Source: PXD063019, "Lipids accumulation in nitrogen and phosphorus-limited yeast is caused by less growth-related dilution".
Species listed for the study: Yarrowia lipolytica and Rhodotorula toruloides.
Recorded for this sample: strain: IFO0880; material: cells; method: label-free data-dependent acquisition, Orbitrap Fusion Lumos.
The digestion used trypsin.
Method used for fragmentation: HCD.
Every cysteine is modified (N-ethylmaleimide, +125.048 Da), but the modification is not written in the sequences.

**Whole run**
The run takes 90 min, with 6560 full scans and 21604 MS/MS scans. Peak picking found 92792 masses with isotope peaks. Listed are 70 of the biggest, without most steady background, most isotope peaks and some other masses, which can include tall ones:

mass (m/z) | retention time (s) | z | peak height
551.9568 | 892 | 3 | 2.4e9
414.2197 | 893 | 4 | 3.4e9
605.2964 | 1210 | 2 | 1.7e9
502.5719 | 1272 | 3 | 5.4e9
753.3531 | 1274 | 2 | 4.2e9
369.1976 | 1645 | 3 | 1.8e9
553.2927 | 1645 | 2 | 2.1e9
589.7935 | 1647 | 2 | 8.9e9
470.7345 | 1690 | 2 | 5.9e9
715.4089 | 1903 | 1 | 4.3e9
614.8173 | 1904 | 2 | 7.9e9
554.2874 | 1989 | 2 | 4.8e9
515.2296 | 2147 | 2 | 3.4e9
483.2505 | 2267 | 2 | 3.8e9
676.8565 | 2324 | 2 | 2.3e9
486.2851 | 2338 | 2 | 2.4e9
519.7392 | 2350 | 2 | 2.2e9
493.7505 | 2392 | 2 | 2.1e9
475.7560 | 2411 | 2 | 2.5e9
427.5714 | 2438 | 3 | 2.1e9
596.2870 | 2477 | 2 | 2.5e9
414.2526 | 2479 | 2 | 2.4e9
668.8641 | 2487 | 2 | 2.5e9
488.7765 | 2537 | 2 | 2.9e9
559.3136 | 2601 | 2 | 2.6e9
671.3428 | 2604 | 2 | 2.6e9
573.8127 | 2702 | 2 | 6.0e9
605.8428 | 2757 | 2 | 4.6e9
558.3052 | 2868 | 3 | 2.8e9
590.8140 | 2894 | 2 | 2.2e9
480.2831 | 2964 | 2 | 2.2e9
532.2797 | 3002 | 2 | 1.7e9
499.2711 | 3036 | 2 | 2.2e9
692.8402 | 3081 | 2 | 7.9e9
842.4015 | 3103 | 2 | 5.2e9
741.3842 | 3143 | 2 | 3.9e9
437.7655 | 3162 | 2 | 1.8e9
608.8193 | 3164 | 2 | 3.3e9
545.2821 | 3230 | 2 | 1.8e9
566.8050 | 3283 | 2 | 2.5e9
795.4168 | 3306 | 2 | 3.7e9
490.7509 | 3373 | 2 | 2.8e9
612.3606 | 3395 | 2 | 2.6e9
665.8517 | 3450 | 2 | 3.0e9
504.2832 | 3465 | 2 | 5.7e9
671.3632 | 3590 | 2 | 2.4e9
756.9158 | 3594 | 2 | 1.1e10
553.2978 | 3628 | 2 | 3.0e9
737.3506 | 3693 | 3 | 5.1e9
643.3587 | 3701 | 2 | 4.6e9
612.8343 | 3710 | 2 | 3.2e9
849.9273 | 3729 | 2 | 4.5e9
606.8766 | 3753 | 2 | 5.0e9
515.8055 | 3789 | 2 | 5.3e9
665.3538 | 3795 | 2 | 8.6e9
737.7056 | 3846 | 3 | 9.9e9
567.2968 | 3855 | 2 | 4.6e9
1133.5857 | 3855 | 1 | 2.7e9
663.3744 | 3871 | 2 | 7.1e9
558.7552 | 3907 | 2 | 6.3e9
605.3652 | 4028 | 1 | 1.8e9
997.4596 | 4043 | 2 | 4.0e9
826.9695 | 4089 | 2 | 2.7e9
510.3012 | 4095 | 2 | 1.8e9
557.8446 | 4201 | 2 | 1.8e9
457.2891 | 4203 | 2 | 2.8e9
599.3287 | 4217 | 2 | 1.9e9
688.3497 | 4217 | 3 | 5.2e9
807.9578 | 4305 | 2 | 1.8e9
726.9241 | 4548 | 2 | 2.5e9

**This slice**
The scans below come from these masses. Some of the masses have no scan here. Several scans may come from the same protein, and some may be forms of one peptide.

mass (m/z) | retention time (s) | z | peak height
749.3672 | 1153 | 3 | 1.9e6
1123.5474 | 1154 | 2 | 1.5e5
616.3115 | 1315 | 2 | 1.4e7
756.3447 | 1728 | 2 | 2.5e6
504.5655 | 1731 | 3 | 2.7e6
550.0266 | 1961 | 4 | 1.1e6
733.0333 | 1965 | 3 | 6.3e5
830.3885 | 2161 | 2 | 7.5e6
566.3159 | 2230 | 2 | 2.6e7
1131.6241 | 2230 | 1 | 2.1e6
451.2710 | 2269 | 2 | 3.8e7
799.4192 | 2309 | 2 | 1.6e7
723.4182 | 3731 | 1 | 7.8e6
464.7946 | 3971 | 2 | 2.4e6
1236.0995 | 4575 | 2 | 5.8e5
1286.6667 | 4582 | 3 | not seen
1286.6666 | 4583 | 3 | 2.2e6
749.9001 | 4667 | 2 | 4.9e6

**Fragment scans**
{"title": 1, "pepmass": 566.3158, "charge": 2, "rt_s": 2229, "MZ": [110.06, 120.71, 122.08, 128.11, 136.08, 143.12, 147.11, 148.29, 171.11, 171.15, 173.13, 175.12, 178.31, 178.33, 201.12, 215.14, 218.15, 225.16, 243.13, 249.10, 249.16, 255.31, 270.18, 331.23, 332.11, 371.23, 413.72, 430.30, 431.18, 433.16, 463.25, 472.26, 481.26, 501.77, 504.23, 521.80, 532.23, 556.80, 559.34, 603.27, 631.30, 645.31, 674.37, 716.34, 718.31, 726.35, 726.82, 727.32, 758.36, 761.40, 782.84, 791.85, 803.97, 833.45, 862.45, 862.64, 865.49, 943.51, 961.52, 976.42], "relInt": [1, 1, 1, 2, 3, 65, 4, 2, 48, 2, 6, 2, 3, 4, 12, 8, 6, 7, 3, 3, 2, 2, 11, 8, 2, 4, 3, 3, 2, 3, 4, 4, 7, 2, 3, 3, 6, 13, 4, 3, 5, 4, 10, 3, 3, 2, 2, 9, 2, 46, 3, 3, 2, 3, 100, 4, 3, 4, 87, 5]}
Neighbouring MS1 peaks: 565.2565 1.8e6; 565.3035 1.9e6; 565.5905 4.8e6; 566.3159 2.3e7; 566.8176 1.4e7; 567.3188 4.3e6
Interpreted peaks: 143.12 is a_2; 147.11 is y_1; 171.11 is b_2; 201.12 is y_2-NH3; 218.15 is y_2; 270.18 is b_3; 331.23 is y_3; 332.11 is int(SDE); 371.23 is b_4; 430.30 is y_4; 431.18 is int(SDEV); 433.16 is int(TSDE); 472.26 is y_9-H2O++; 481.26 is y_9++; 521.80 is y_10-H2O++; 559.34 is y_5; 674.37 is y_6; 761.40 is y_7; 862.45 is y_8; 943.51 is y_9-H2O; 961.52 is y_9
Best hit: AVVTSDEVIAK (0.99)
Protein: Uncharacterized protein (FGENESH: predicted gene_5.58, A0A0K3CDI3)

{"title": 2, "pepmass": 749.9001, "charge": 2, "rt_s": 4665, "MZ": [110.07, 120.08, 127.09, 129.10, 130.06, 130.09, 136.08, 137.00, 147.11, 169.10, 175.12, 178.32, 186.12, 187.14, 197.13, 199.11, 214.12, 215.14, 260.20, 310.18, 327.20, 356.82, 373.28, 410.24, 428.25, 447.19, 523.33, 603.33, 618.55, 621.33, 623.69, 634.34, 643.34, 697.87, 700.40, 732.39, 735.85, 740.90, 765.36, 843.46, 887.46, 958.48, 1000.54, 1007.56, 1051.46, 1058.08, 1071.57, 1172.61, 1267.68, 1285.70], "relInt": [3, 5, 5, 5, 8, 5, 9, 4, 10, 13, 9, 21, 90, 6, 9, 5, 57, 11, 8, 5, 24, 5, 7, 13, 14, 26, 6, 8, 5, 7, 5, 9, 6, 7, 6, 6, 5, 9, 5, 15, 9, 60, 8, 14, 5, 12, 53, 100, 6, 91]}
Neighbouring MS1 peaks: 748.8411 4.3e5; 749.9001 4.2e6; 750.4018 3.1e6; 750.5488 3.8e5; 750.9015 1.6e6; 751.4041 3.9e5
Interpreted peaks: 129.10 is y_1-H2O; 130.09 is y_1-NH3; 147.11 is y_1; 186.12 is a_2; 187.14 is int(LT-CO); 197.13 is int(LT-H2O); 214.12 is b_2; 215.14 is int(LT); 260.20 is y_2; 310.18 is b_3-NH3; 327.20 is b_3; 373.28 is y_3; 410.24 is b_4-H2O; 428.25 is b_4; 523.33 is b_5-H2O; 634.34 is y_10-H2O++; 643.34 is y_10++; 740.90 is p-H2O++; 958.48 is y_7; 1071.57 is y_8; 1172.61 is y_9; 1267.68 is y_10-H2O; 1285.70 is y_10
Best hit: NVLTIDCNQLIK (0.99)
Protein: Mitochondrial escape protein 2 (FGENESH: predicted gene_4.71, A0A0K3C9K6)

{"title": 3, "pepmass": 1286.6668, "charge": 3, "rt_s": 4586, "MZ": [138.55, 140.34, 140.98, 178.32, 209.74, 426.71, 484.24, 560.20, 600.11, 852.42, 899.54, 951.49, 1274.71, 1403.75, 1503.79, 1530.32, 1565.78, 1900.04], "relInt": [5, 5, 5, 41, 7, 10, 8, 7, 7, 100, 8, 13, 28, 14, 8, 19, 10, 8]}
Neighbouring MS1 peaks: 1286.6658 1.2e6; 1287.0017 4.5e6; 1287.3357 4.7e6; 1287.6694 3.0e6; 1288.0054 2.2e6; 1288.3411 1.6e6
Interpreted peaks: 426.71 is y_8++; 484.24 is int(PSAVE); 852.42 is y_8; 951.49 is y_9; 1274.71 is y_12; 1403.75 is y_13; 1503.79 is b_31++; 1530.32 is y_31++; 1900.04 is y_19
Best hit: EELPTSAAPEPVRAPSAAPSAAPSAVEPLLVPPEPAADR (0.60)
Protein: BY PROTMAP: gi|342319728|gb|EGU11675.1| Proteasome subunit alpha type [Rhodotorula glutinis ATCC 204091] (FGENESH: predicted gene_6.402, A0A0K3CCZ4), if the peptide is right

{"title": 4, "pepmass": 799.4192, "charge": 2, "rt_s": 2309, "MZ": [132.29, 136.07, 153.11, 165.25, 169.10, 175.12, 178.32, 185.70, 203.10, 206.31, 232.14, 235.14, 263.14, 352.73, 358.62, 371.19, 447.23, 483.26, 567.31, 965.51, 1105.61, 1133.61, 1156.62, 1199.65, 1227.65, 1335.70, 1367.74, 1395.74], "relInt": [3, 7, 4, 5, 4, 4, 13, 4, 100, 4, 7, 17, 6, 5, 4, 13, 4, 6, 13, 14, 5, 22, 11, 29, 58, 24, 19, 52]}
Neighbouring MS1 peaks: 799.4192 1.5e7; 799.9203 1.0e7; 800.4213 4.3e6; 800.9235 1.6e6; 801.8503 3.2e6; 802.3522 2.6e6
Interpreted peaks: nothing assigned
Best hit: unassigned

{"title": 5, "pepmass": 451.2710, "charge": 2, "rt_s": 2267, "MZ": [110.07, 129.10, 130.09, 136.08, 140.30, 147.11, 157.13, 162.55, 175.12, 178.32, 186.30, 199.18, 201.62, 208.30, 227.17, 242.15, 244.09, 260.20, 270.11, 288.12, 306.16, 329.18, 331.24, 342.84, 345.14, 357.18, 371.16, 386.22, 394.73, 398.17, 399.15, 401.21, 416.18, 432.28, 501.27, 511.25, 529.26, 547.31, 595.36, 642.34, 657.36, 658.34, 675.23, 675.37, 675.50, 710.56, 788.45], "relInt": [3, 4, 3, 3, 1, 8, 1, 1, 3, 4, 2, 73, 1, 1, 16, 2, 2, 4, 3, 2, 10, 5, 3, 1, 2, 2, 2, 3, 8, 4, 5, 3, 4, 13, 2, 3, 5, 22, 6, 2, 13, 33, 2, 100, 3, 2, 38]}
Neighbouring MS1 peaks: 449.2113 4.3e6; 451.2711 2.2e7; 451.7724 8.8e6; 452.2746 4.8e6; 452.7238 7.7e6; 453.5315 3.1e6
Interpreted peaks: 129.10 is y_1-H2O; 130.09 is y_1-NH3; 147.11 is y_1; 199.18 is a_2; 227.17 is b_2; 242.15 is int(LQ); 244.09 is int(QD); 260.20 is y_2; 270.11 is int(DTA-H2O); 288.12 is int(DTA); 329.18 is y_6-H2O++; 331.24 is y_3; 345.14 is int(QDT); 357.18 is int(LQD); 386.22 is y_7-NH3++; 394.73 is y_7++; 416.18 is int(QDTA); 432.28 is y_4; 547.31 is y_5; 642.34 is b_6; 657.36 is y_6-H2O; 658.34 is y_6-NH3; 675.37 is y_6; 788.45 is y_7
Best hit: LLQDTALK (0.99)
Protein: Mitochondrial escape protein 2 (FGENESH: predicted gene_4.71, A0A0K3C9K6)

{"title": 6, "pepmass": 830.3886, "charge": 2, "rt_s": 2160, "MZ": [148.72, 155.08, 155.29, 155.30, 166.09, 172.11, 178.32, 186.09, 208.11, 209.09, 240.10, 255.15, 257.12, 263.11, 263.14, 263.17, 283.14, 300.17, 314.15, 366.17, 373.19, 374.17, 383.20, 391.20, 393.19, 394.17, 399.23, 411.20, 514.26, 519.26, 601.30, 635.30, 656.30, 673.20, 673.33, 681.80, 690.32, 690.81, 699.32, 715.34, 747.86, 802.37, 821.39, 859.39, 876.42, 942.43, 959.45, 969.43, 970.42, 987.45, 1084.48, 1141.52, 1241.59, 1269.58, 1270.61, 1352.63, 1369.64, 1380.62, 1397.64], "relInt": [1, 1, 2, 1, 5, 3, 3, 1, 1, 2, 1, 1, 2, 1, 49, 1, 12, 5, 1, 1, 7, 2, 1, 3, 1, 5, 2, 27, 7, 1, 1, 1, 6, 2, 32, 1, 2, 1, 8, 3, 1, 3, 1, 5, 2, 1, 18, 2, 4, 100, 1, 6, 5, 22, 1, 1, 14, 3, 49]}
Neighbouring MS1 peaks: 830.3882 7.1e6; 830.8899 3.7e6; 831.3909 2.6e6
Interpreted peaks: 155.08 is int(PG); 166.09 is y_1; 186.09 is int(GQ); 257.12 is int(QQ); 263.14 is y_2; 283.14 is int(GQP); 314.15 is int(GQQ); 373.19 is y_3-H2O; 374.17 is y_3-NH3; 391.20 is y_3; 399.23 is b_3; 411.20 is int(QPGQ); 514.26 is b_4; 519.26 is y_4; 601.30 is b_5; 635.30 is b_12++; 656.30 is y_6-NH3; 673.33 is y_6; 690.32 is b_13-H2O++; 690.81 is b_13-NH3++; 699.32 is b_13++; 715.34 is b_6; 747.86 is b_14++; 802.37 is b_7; 821.39 is p-H2O++; 859.39 is b_8; 959.45 is a_9; 969.43 is b_9-H2O; 970.42 is b_9-NH3; 987.45 is b_9; 1141.52 is b_11; 1241.59 is a_12; 1269.58 is b_12; 1369.64 is a_13; 1380.62 is b_13-NH3; 1397.64 is b_13
Best hit: RIEDSNSGQPGQQPF (0.99)
Protein: Cell polarity protein (FGENESH: predicted gene_9.219, A0A0K3CK10)

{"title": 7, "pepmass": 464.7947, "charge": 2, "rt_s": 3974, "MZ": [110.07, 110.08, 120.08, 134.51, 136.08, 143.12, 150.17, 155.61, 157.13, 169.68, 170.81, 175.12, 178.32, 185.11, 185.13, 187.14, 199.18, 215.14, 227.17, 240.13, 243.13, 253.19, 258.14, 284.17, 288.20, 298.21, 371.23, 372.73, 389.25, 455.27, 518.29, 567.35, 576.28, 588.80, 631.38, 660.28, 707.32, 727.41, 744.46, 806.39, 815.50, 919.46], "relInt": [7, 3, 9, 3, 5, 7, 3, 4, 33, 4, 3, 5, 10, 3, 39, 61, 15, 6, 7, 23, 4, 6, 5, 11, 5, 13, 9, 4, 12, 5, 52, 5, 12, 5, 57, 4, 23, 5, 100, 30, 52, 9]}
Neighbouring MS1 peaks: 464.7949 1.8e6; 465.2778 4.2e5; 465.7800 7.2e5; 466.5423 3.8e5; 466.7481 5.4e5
Interpreted peaks: 157.13 is a_2; 175.12 is y_1; 185.13 is b_2; 187.14 is int(TL-CO); 199.18 is int(LL-CO); 215.14 is int(TL); 227.17 is int(LL); 243.13 is int(LE); 288.20 is y_2; 298.21 is b_3; 372.73 is y_6++; 389.25 is y_3; 518.29 is y_4; 631.38 is y_5; 744.46 is y_6; 815.50 is y_7
Best hit: IALLETLR (0.99)
Protein: BY PROTMAP: gi|472586588|gb|EMS24107.1| Zn(2)-C6 fungal-type transcription factor [Rhodosporidium toruloides NP11] (FGENESH: predicted gene_2.90, A0A0K3C970)

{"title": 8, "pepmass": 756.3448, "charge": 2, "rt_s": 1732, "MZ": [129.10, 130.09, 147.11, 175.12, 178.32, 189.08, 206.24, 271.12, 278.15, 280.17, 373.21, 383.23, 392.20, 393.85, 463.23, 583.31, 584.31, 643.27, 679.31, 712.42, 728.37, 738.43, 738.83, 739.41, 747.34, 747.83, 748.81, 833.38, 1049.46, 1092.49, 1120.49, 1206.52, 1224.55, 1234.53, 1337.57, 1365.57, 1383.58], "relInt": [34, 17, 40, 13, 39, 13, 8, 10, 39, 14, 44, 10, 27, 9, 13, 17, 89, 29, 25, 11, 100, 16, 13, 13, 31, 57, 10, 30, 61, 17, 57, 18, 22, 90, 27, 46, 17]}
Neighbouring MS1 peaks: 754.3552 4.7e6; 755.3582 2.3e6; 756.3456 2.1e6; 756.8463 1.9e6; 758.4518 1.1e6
Interpreted peaks: 129.10 is y_1-H2O; 130.09 is y_1-NH3; 147.11 is y_1; 271.12 is b_2-NH3; 278.15 is y_2; 392.20 is y_3; 463.23 is y_4; 679.31 is y_6; 747.34 is p-H2O++; 747.83 is p-NH3++; 833.38 is b_7; 1049.46 is b_9; 1092.49 is y_10-NH3; 1120.49 is b_10; 1206.52 is y_11-H2O; 1224.55 is y_11; 1234.53 is b_11; 1337.57 is a_12; 1365.57 is b_12
Best hit: MRDLTSESEANMK (0.99)
Protein: Mitochondrial escape protein 2 (FGENESH: predicted gene_4.71, A0A0K3C9K6)

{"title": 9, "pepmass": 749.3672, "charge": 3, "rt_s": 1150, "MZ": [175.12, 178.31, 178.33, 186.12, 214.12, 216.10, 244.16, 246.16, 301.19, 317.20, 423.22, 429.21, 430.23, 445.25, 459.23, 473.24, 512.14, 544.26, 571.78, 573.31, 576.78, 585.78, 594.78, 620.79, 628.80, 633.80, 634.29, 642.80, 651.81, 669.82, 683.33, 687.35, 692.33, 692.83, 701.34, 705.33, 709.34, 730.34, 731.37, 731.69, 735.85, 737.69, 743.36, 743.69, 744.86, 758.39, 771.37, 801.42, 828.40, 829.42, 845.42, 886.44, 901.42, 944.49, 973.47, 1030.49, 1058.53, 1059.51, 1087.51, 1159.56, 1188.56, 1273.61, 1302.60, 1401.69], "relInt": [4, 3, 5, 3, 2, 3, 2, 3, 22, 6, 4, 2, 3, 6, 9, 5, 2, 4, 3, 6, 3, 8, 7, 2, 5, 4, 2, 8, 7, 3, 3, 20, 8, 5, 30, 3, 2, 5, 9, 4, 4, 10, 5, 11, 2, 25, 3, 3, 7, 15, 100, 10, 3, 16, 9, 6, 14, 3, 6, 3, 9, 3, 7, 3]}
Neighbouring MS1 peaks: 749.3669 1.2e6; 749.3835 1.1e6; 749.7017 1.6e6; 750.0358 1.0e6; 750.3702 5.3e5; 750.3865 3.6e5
Interpreted peaks: 175.12 is y_1; 186.12 is int(NV-CO); 214.12 is int(NV); 216.10 is b_3; 246.16 is y_2; 317.20 is y_3; 423.22 is y_8++; 445.25 is y_4; 459.23 is b_5; 544.26 is b_13++; 571.78 is y_11-NH3++; 573.31 is y_5; 585.78 is b_14-H2O++; 594.78 is b_14++; 628.80 is y_13-NH3++; 642.80 is b_15-H2O++; 651.81 is b_15++; 687.35 is y_6; 692.33 is b_16-H2O++; 692.83 is b_16-NH3++; 701.34 is b_16++; 709.34 is y_15++; 730.34 is b_8; 735.85 is b_17-H2O++; 743.36 is p-H2O+++; 743.69 is p-NH3+++; 744.86 is b_17++; 758.39 is y_7; 771.37 is b_18-H2O++; 801.42 is a_9; 828.40 is y_8-NH3; 829.42 is b_9; 845.42 is y_8; 886.44 is b_10; 901.42 is b_20++; 944.49 is y_9; 973.47 is b_11; 1030.49 is b_12; 1058.53 is y_10; 1059.51 is y_22++; 1087.51 is b_13; 1188.56 is b_14; 1273.61 is y_13; 1302.60 is b_15; 1401.69 is b_16
Best hit: GASSRPSSVGSGGTNVSANQQAAR (0.99)
Protein: BY PROTMAP: gi|342319728|gb|EGU11675.1| Proteasome subunit alpha type [Rhodotorula glutinis ATCC 204091] (FGENESH: predicted gene_6.402, A0A0K3CCZ4)

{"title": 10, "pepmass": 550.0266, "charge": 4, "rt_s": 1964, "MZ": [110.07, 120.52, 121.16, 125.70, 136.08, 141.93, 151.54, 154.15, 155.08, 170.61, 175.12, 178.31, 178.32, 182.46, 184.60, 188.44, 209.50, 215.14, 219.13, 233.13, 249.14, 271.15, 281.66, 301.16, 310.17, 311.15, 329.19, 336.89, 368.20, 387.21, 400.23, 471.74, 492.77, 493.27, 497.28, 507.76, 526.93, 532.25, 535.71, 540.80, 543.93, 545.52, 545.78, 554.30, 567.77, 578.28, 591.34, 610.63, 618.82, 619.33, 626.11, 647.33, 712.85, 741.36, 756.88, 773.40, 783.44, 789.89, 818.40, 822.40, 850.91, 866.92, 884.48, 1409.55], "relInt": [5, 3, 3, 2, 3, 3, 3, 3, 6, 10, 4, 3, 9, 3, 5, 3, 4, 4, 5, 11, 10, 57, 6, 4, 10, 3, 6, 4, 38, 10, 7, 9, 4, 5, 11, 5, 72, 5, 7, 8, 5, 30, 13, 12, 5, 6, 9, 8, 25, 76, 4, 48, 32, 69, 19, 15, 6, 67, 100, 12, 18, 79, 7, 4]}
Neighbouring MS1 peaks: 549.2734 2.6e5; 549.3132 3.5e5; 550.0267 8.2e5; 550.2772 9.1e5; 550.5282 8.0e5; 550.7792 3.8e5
Interpreted peaks: 155.08 is int(GP); 175.12 is y_1; 184.60 is b_4++; 233.13 is b_5++; 249.14 is y_5++; 271.15 is b_3; 281.66 is b_6++; 310.17 is b_7++; 329.19 is y_3; 368.20 is b_4; 387.21 is b_9++; 400.23 is y_4; 497.28 is y_5; 526.93 is y_17+++; 545.52 is p-H2O++++; 545.78 is p-H2O++++ M+1; 554.30 is y_6; 578.28 is y_19+++; 591.34 is a_7; 610.63 is y_20+++; 618.82 is y_13++; 619.33 is b_7; 647.33 is y_14++; 712.85 is y_15++; 741.36 is y_16++; 756.88 is b_17++; 773.40 is b_9; 789.89 is y_17++; 818.40 is y_18++; 822.40 is b_18++; 850.91 is b_19++; 866.92 is y_19++
Best hit: RGGPPPGPGMGPRPGSGMGPAGPR (0.99)
Protein: BY PROTMAP: gi|342319728|gb|EGU11675.1| Proteasome subunit alpha type [Rhodotorula glutinis ATCC 204091] (FGENESH: predicted gene_6.402, A0A0K3CCZ4)

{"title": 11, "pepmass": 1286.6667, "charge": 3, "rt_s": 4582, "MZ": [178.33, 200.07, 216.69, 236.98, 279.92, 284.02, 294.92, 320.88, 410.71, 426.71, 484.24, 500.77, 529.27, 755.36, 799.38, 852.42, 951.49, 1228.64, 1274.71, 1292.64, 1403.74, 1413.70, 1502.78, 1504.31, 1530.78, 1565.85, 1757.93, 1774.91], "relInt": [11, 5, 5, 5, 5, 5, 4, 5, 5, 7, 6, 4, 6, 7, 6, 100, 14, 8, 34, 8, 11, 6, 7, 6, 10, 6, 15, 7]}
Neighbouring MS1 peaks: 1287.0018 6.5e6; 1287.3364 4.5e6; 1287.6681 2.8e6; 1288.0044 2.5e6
Interpreted peaks: 426.71 is y_8++; 529.27 is y_5; 755.36 is y_7; 799.38 is b_8; 852.42 is y_8; 951.49 is y_9; 1274.71 is y_12; 1292.64 is b_27++; 1403.74 is y_13; 1565.85 is y_32++; 1757.93 is y_17; 1774.91 is b_18
Best hit: EELPTSAAPEPVRAPSAAPSAAPSAVEPLLVPPEPAADR (0.90)
Protein: BY PROTMAP: gi|342319728|gb|EGU11675.1| Proteasome subunit alpha type [Rhodotorula glutinis ATCC 204091] (FGENESH: predicted gene_6.402, A0A0K3CCZ4)

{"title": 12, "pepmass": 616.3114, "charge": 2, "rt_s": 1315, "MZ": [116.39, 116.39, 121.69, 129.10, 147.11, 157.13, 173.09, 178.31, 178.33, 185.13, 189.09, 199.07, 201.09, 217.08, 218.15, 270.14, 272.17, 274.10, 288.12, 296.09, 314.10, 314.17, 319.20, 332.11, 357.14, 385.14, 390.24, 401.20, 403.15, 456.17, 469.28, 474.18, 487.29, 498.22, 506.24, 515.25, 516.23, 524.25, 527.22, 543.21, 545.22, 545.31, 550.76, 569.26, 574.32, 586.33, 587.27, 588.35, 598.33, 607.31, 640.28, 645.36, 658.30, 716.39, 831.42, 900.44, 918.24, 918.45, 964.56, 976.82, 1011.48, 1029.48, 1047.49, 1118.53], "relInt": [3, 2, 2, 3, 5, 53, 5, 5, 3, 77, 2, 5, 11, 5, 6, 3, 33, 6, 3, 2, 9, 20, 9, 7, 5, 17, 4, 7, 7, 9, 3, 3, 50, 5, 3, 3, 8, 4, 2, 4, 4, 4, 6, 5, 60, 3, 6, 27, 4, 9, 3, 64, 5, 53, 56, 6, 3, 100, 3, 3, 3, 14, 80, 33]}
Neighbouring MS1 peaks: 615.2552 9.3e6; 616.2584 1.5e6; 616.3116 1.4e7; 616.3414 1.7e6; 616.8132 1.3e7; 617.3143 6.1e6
Interpreted peaks: 129.10 is y_1-H2O; 147.11 is y_1; 157.13 is a_2; 173.09 is int(AT); 185.13 is b_2; 189.09 is int(ES-CO); 199.07 is int(ES-H2O); 201.09 is int(AE); 217.08 is int(ES); 218.15 is y_2; 270.14 is int(PAT); 274.10 is int(SDA); 314.10 is int(ESD-H2O); 314.17 is b_3; 319.20 is y_3; 332.11 is int(ESD); 390.24 is y_4; 401.20 is b_4; 403.15 is int(AESD); 469.28 is y_5-H2O; 487.29 is y_5; 498.22 is b_5-H2O; 515.25 is y_11-H2O++; 516.23 is b_5; 524.25 is y_11++; 550.76 is y_12-H2O++; 569.26 is b_6-H2O; 574.32 is y_6; 587.27 is b_6; 607.31 is p-H2O++; 645.36 is y_7; 658.30 is b_7; 716.39 is y_8; 831.42 is y_9; 900.44 is y_10-H2O; 918.45 is y_10; 1029.48 is y_11-H2O; 1047.49 is y_11; 1118.53 is y_12
Best hit: LAESDAASPATAK (0.99)
Protein: Spindle pole body protein (AAT19DRAFT_14361, A0A2T0ABF9)

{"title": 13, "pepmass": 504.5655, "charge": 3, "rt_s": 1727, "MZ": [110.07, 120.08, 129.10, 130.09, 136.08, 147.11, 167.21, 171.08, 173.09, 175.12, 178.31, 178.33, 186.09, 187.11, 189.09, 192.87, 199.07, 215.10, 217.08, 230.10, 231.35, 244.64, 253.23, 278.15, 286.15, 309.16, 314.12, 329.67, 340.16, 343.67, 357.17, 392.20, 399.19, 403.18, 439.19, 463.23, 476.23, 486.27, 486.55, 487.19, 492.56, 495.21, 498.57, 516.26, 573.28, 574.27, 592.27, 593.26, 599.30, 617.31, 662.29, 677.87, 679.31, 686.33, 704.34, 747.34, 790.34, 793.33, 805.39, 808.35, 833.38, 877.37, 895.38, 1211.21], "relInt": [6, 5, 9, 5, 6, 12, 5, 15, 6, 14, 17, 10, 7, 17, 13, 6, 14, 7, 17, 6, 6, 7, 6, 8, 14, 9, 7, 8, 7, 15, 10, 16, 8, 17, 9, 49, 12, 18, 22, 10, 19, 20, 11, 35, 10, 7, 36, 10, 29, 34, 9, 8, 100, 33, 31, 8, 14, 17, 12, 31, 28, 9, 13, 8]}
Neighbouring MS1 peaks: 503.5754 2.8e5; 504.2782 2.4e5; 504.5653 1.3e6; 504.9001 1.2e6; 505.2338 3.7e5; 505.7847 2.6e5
The same neutral mass as scan 8, in a different charge state and at about the same time. Shared peaks include scan 8's b_7, y_1, y_2, y_3, y_4 and y_6.
Interpreted peaks: 129.10 is y_1-H2O; 130.09 is y_1-NH3; 147.11 is y_1; 171.08 is int(TS-H2O); 186.09 is int(AN); 189.09 is int(TS); 199.07 is int(SE-H2O); 217.08 is int(SE); 278.15 is y_2; 309.16 is b_5++; 340.16 is y_6++; 343.67 is b_6-H2O++; 392.20 is y_3; 403.18 is b_3; 439.19 is y_8-H2O++; 463.23 is y_4; 486.27 is int(RDLT); 498.57 is p-H2O+++; 516.26 is b_4; 574.27 is y_5-H2O; 592.27 is y_5; 599.30 is b_5-H2O; 617.31 is b_5; 662.29 is y_6-NH3; 679.31 is y_6; 686.33 is b_6-H2O; 704.34 is b_6; 790.34 is y_7-H2O; 805.39 is a_7; 808.35 is y_7; 833.38 is b_7; 877.37 is y_8-H2O; 895.38 is y_8
Best hit: MRDLTSESEANMK (0.99)
Protein: Mitochondrial escape protein 2 (FGENESH: predicted gene_4.71, A0A0K3C9K6)

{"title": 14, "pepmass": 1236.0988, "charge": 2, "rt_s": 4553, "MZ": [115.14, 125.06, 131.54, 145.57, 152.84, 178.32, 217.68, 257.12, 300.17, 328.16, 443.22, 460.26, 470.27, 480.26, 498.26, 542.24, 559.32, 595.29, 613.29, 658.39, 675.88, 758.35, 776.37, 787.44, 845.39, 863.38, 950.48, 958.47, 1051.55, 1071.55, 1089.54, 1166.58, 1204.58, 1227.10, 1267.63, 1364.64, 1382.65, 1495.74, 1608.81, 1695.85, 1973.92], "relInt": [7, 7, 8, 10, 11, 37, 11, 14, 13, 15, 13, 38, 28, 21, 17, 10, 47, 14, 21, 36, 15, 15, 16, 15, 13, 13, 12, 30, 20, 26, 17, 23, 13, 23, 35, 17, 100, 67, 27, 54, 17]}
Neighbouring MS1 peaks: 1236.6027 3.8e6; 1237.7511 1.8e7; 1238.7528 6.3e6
Interpreted peaks: 257.12 is b_4; 300.17 is a_5; 328.16 is b_5; 443.22 is y_4-NH3; 460.26 is y_4; 470.27 is a_7; 480.26 is b_7-H2O; 498.26 is b_7; 559.32 is y_5; 595.29 is b_8-H2O; 613.29 is b_8; 658.39 is y_6; 758.35 is b_9-H2O; 776.37 is b_9; 787.44 is y_7; 845.39 is b_10-H2O; 863.38 is b_10; 950.48 is y_8; 958.47 is b_11-H2O; 1051.55 is y_9; 1071.55 is b_12-H2O; 1089.54 is b_12; 1166.58 is y_10; 1204.58 is b_13; 1227.10 is p-H2O++; 1267.63 is y_11; 1364.64 is y_12-H2O; 1382.65 is y_12; 1495.74 is y_13; 1608.81 is y_14; 1695.85 is y_15; 1973.92 is y_17
Best hit: AGAGAGLDYSLIDTDTYEVVQQGK (0.99)
Protein: Uncharacterized protein (FGENESH: predicted gene_5.58, A0A0K3CDI3)

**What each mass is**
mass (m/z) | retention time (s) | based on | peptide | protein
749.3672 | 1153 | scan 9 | GASSRPSSVGSGGTNVSANQQAAR | BY PROTMAP: gi|342319728|gb|EGU11675.1| Proteasome subunit alpha type [Rhodotorula glutinis ATCC 204091] (A0A0K3CCZ4)
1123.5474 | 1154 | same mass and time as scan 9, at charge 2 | GASSRPSSVGSGGTNVSANQQAAR | BY PROTMAP: gi|342319728|gb|EGU11675.1| Proteasome subunit alpha type [Rhodotorula glutinis ATCC 204091] (A0A0K3CCZ4)
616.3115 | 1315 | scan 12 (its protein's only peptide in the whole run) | LAESDAASPATAK | Spindle pole body protein (A0A2T0ABF9) (rests on one peptide)
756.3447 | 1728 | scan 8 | MRDLTSESEANMK | Mitochondrial escape protein 2 (A0A0K3C9K6)
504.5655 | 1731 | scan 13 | MRDLTSESEANMK | Mitochondrial escape protein 2 (A0A0K3C9K6)
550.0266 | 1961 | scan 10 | RGGPPPGPGMGPRPGSGMGPAGPR | BY PROTMAP: gi|342319728|gb|EGU11675.1| Proteasome subunit alpha type [Rhodotorula glutinis ATCC 204091] (A0A0K3CCZ4)
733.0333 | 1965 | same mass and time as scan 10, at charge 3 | RGGPPPGPGMGPRPGSGMGPAGPR | BY PROTMAP: gi|342319728|gb|EGU11675.1| Proteasome subunit alpha type [Rhodotorula glutinis ATCC 204091] (A0A0K3CCZ4)
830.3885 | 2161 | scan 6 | RIEDSNSGQPGQQPF | Cell polarity protein (A0A0K3CK10)
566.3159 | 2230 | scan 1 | AVVTSDEVIAK | Uncharacterized protein (A0A0K3CDI3)
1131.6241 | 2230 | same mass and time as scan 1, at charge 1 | AVVTSDEVIAK | Uncharacterized protein (A0A0K3CDI3)
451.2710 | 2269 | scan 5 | LLQDTALK | Mitochondrial escape protein 2 (A0A0K3C9K6)
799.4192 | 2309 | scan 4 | unassigned | -
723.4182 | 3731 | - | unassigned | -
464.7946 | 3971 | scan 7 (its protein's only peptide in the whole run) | IALLETLR | BY PROTMAP: gi|472586588|gb|EMS24107.1| Zn(2)-C6 fungal-type transcription factor [Rhodosporidium toruloides NP11] (A0A0K3C970) (rests on one peptide)
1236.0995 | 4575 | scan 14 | AGAGAGLDYSLIDTDTYEVVQQGK | Uncharacterized protein (A0A0K3CDI3)
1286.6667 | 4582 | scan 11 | EELPTSAAPEPVRAPSAAPSAAPSAVEPLLVPPEPAADR | BY PROTMAP: gi|342319728|gb|EGU11675.1| Proteasome subunit alpha type [Rhodotorula glutinis ATCC 204091] (A0A0K3CCZ4)
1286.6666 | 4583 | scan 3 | EELPTSAAPEPVRAPSAAPSAAPSAVEPLLVPPEPAADR (uncertain) | BY PROTMAP: gi|342319728|gb|EGU11675.1| Proteasome subunit alpha type [Rhodotorula glutinis ATCC 204091] (A0A0K3CCZ4), if the peptide is right
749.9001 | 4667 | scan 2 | NVLTIDCNQLIK | Mitochondrial escape protein 2 (A0A0K3C9K6)

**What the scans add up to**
- Scans 1 and 14: 2 peptides of Uncharacterized protein (FGENESH: predicted gene_5.58, A0A0K3CDI3). These scans cover residues 785-795 and 1303-1326 of its 1955 residues.
- Scans 2, 5, 8 and 13: 3 peptides of Mitochondrial escape protein 2 (FGENESH: predicted gene_4.71, A0A0K3C9K6). These scans cover residues 515-527, 1775-1786 and 2191-2198 of its 2286 residues.
- Scans 9, 10 and 11: 3 peptides of BY PROTMAP: gi|342319728|gb|EGU11675.1| Proteasome subunit alpha type [Rhodotorula glutinis ATCC 204091] (FGENESH: predicted gene_6.402, A0A0K3CCZ4). These scans cover residues 323-346, 378-401 and 836-874 of its 1211 residues. Scan 3 may belong here too.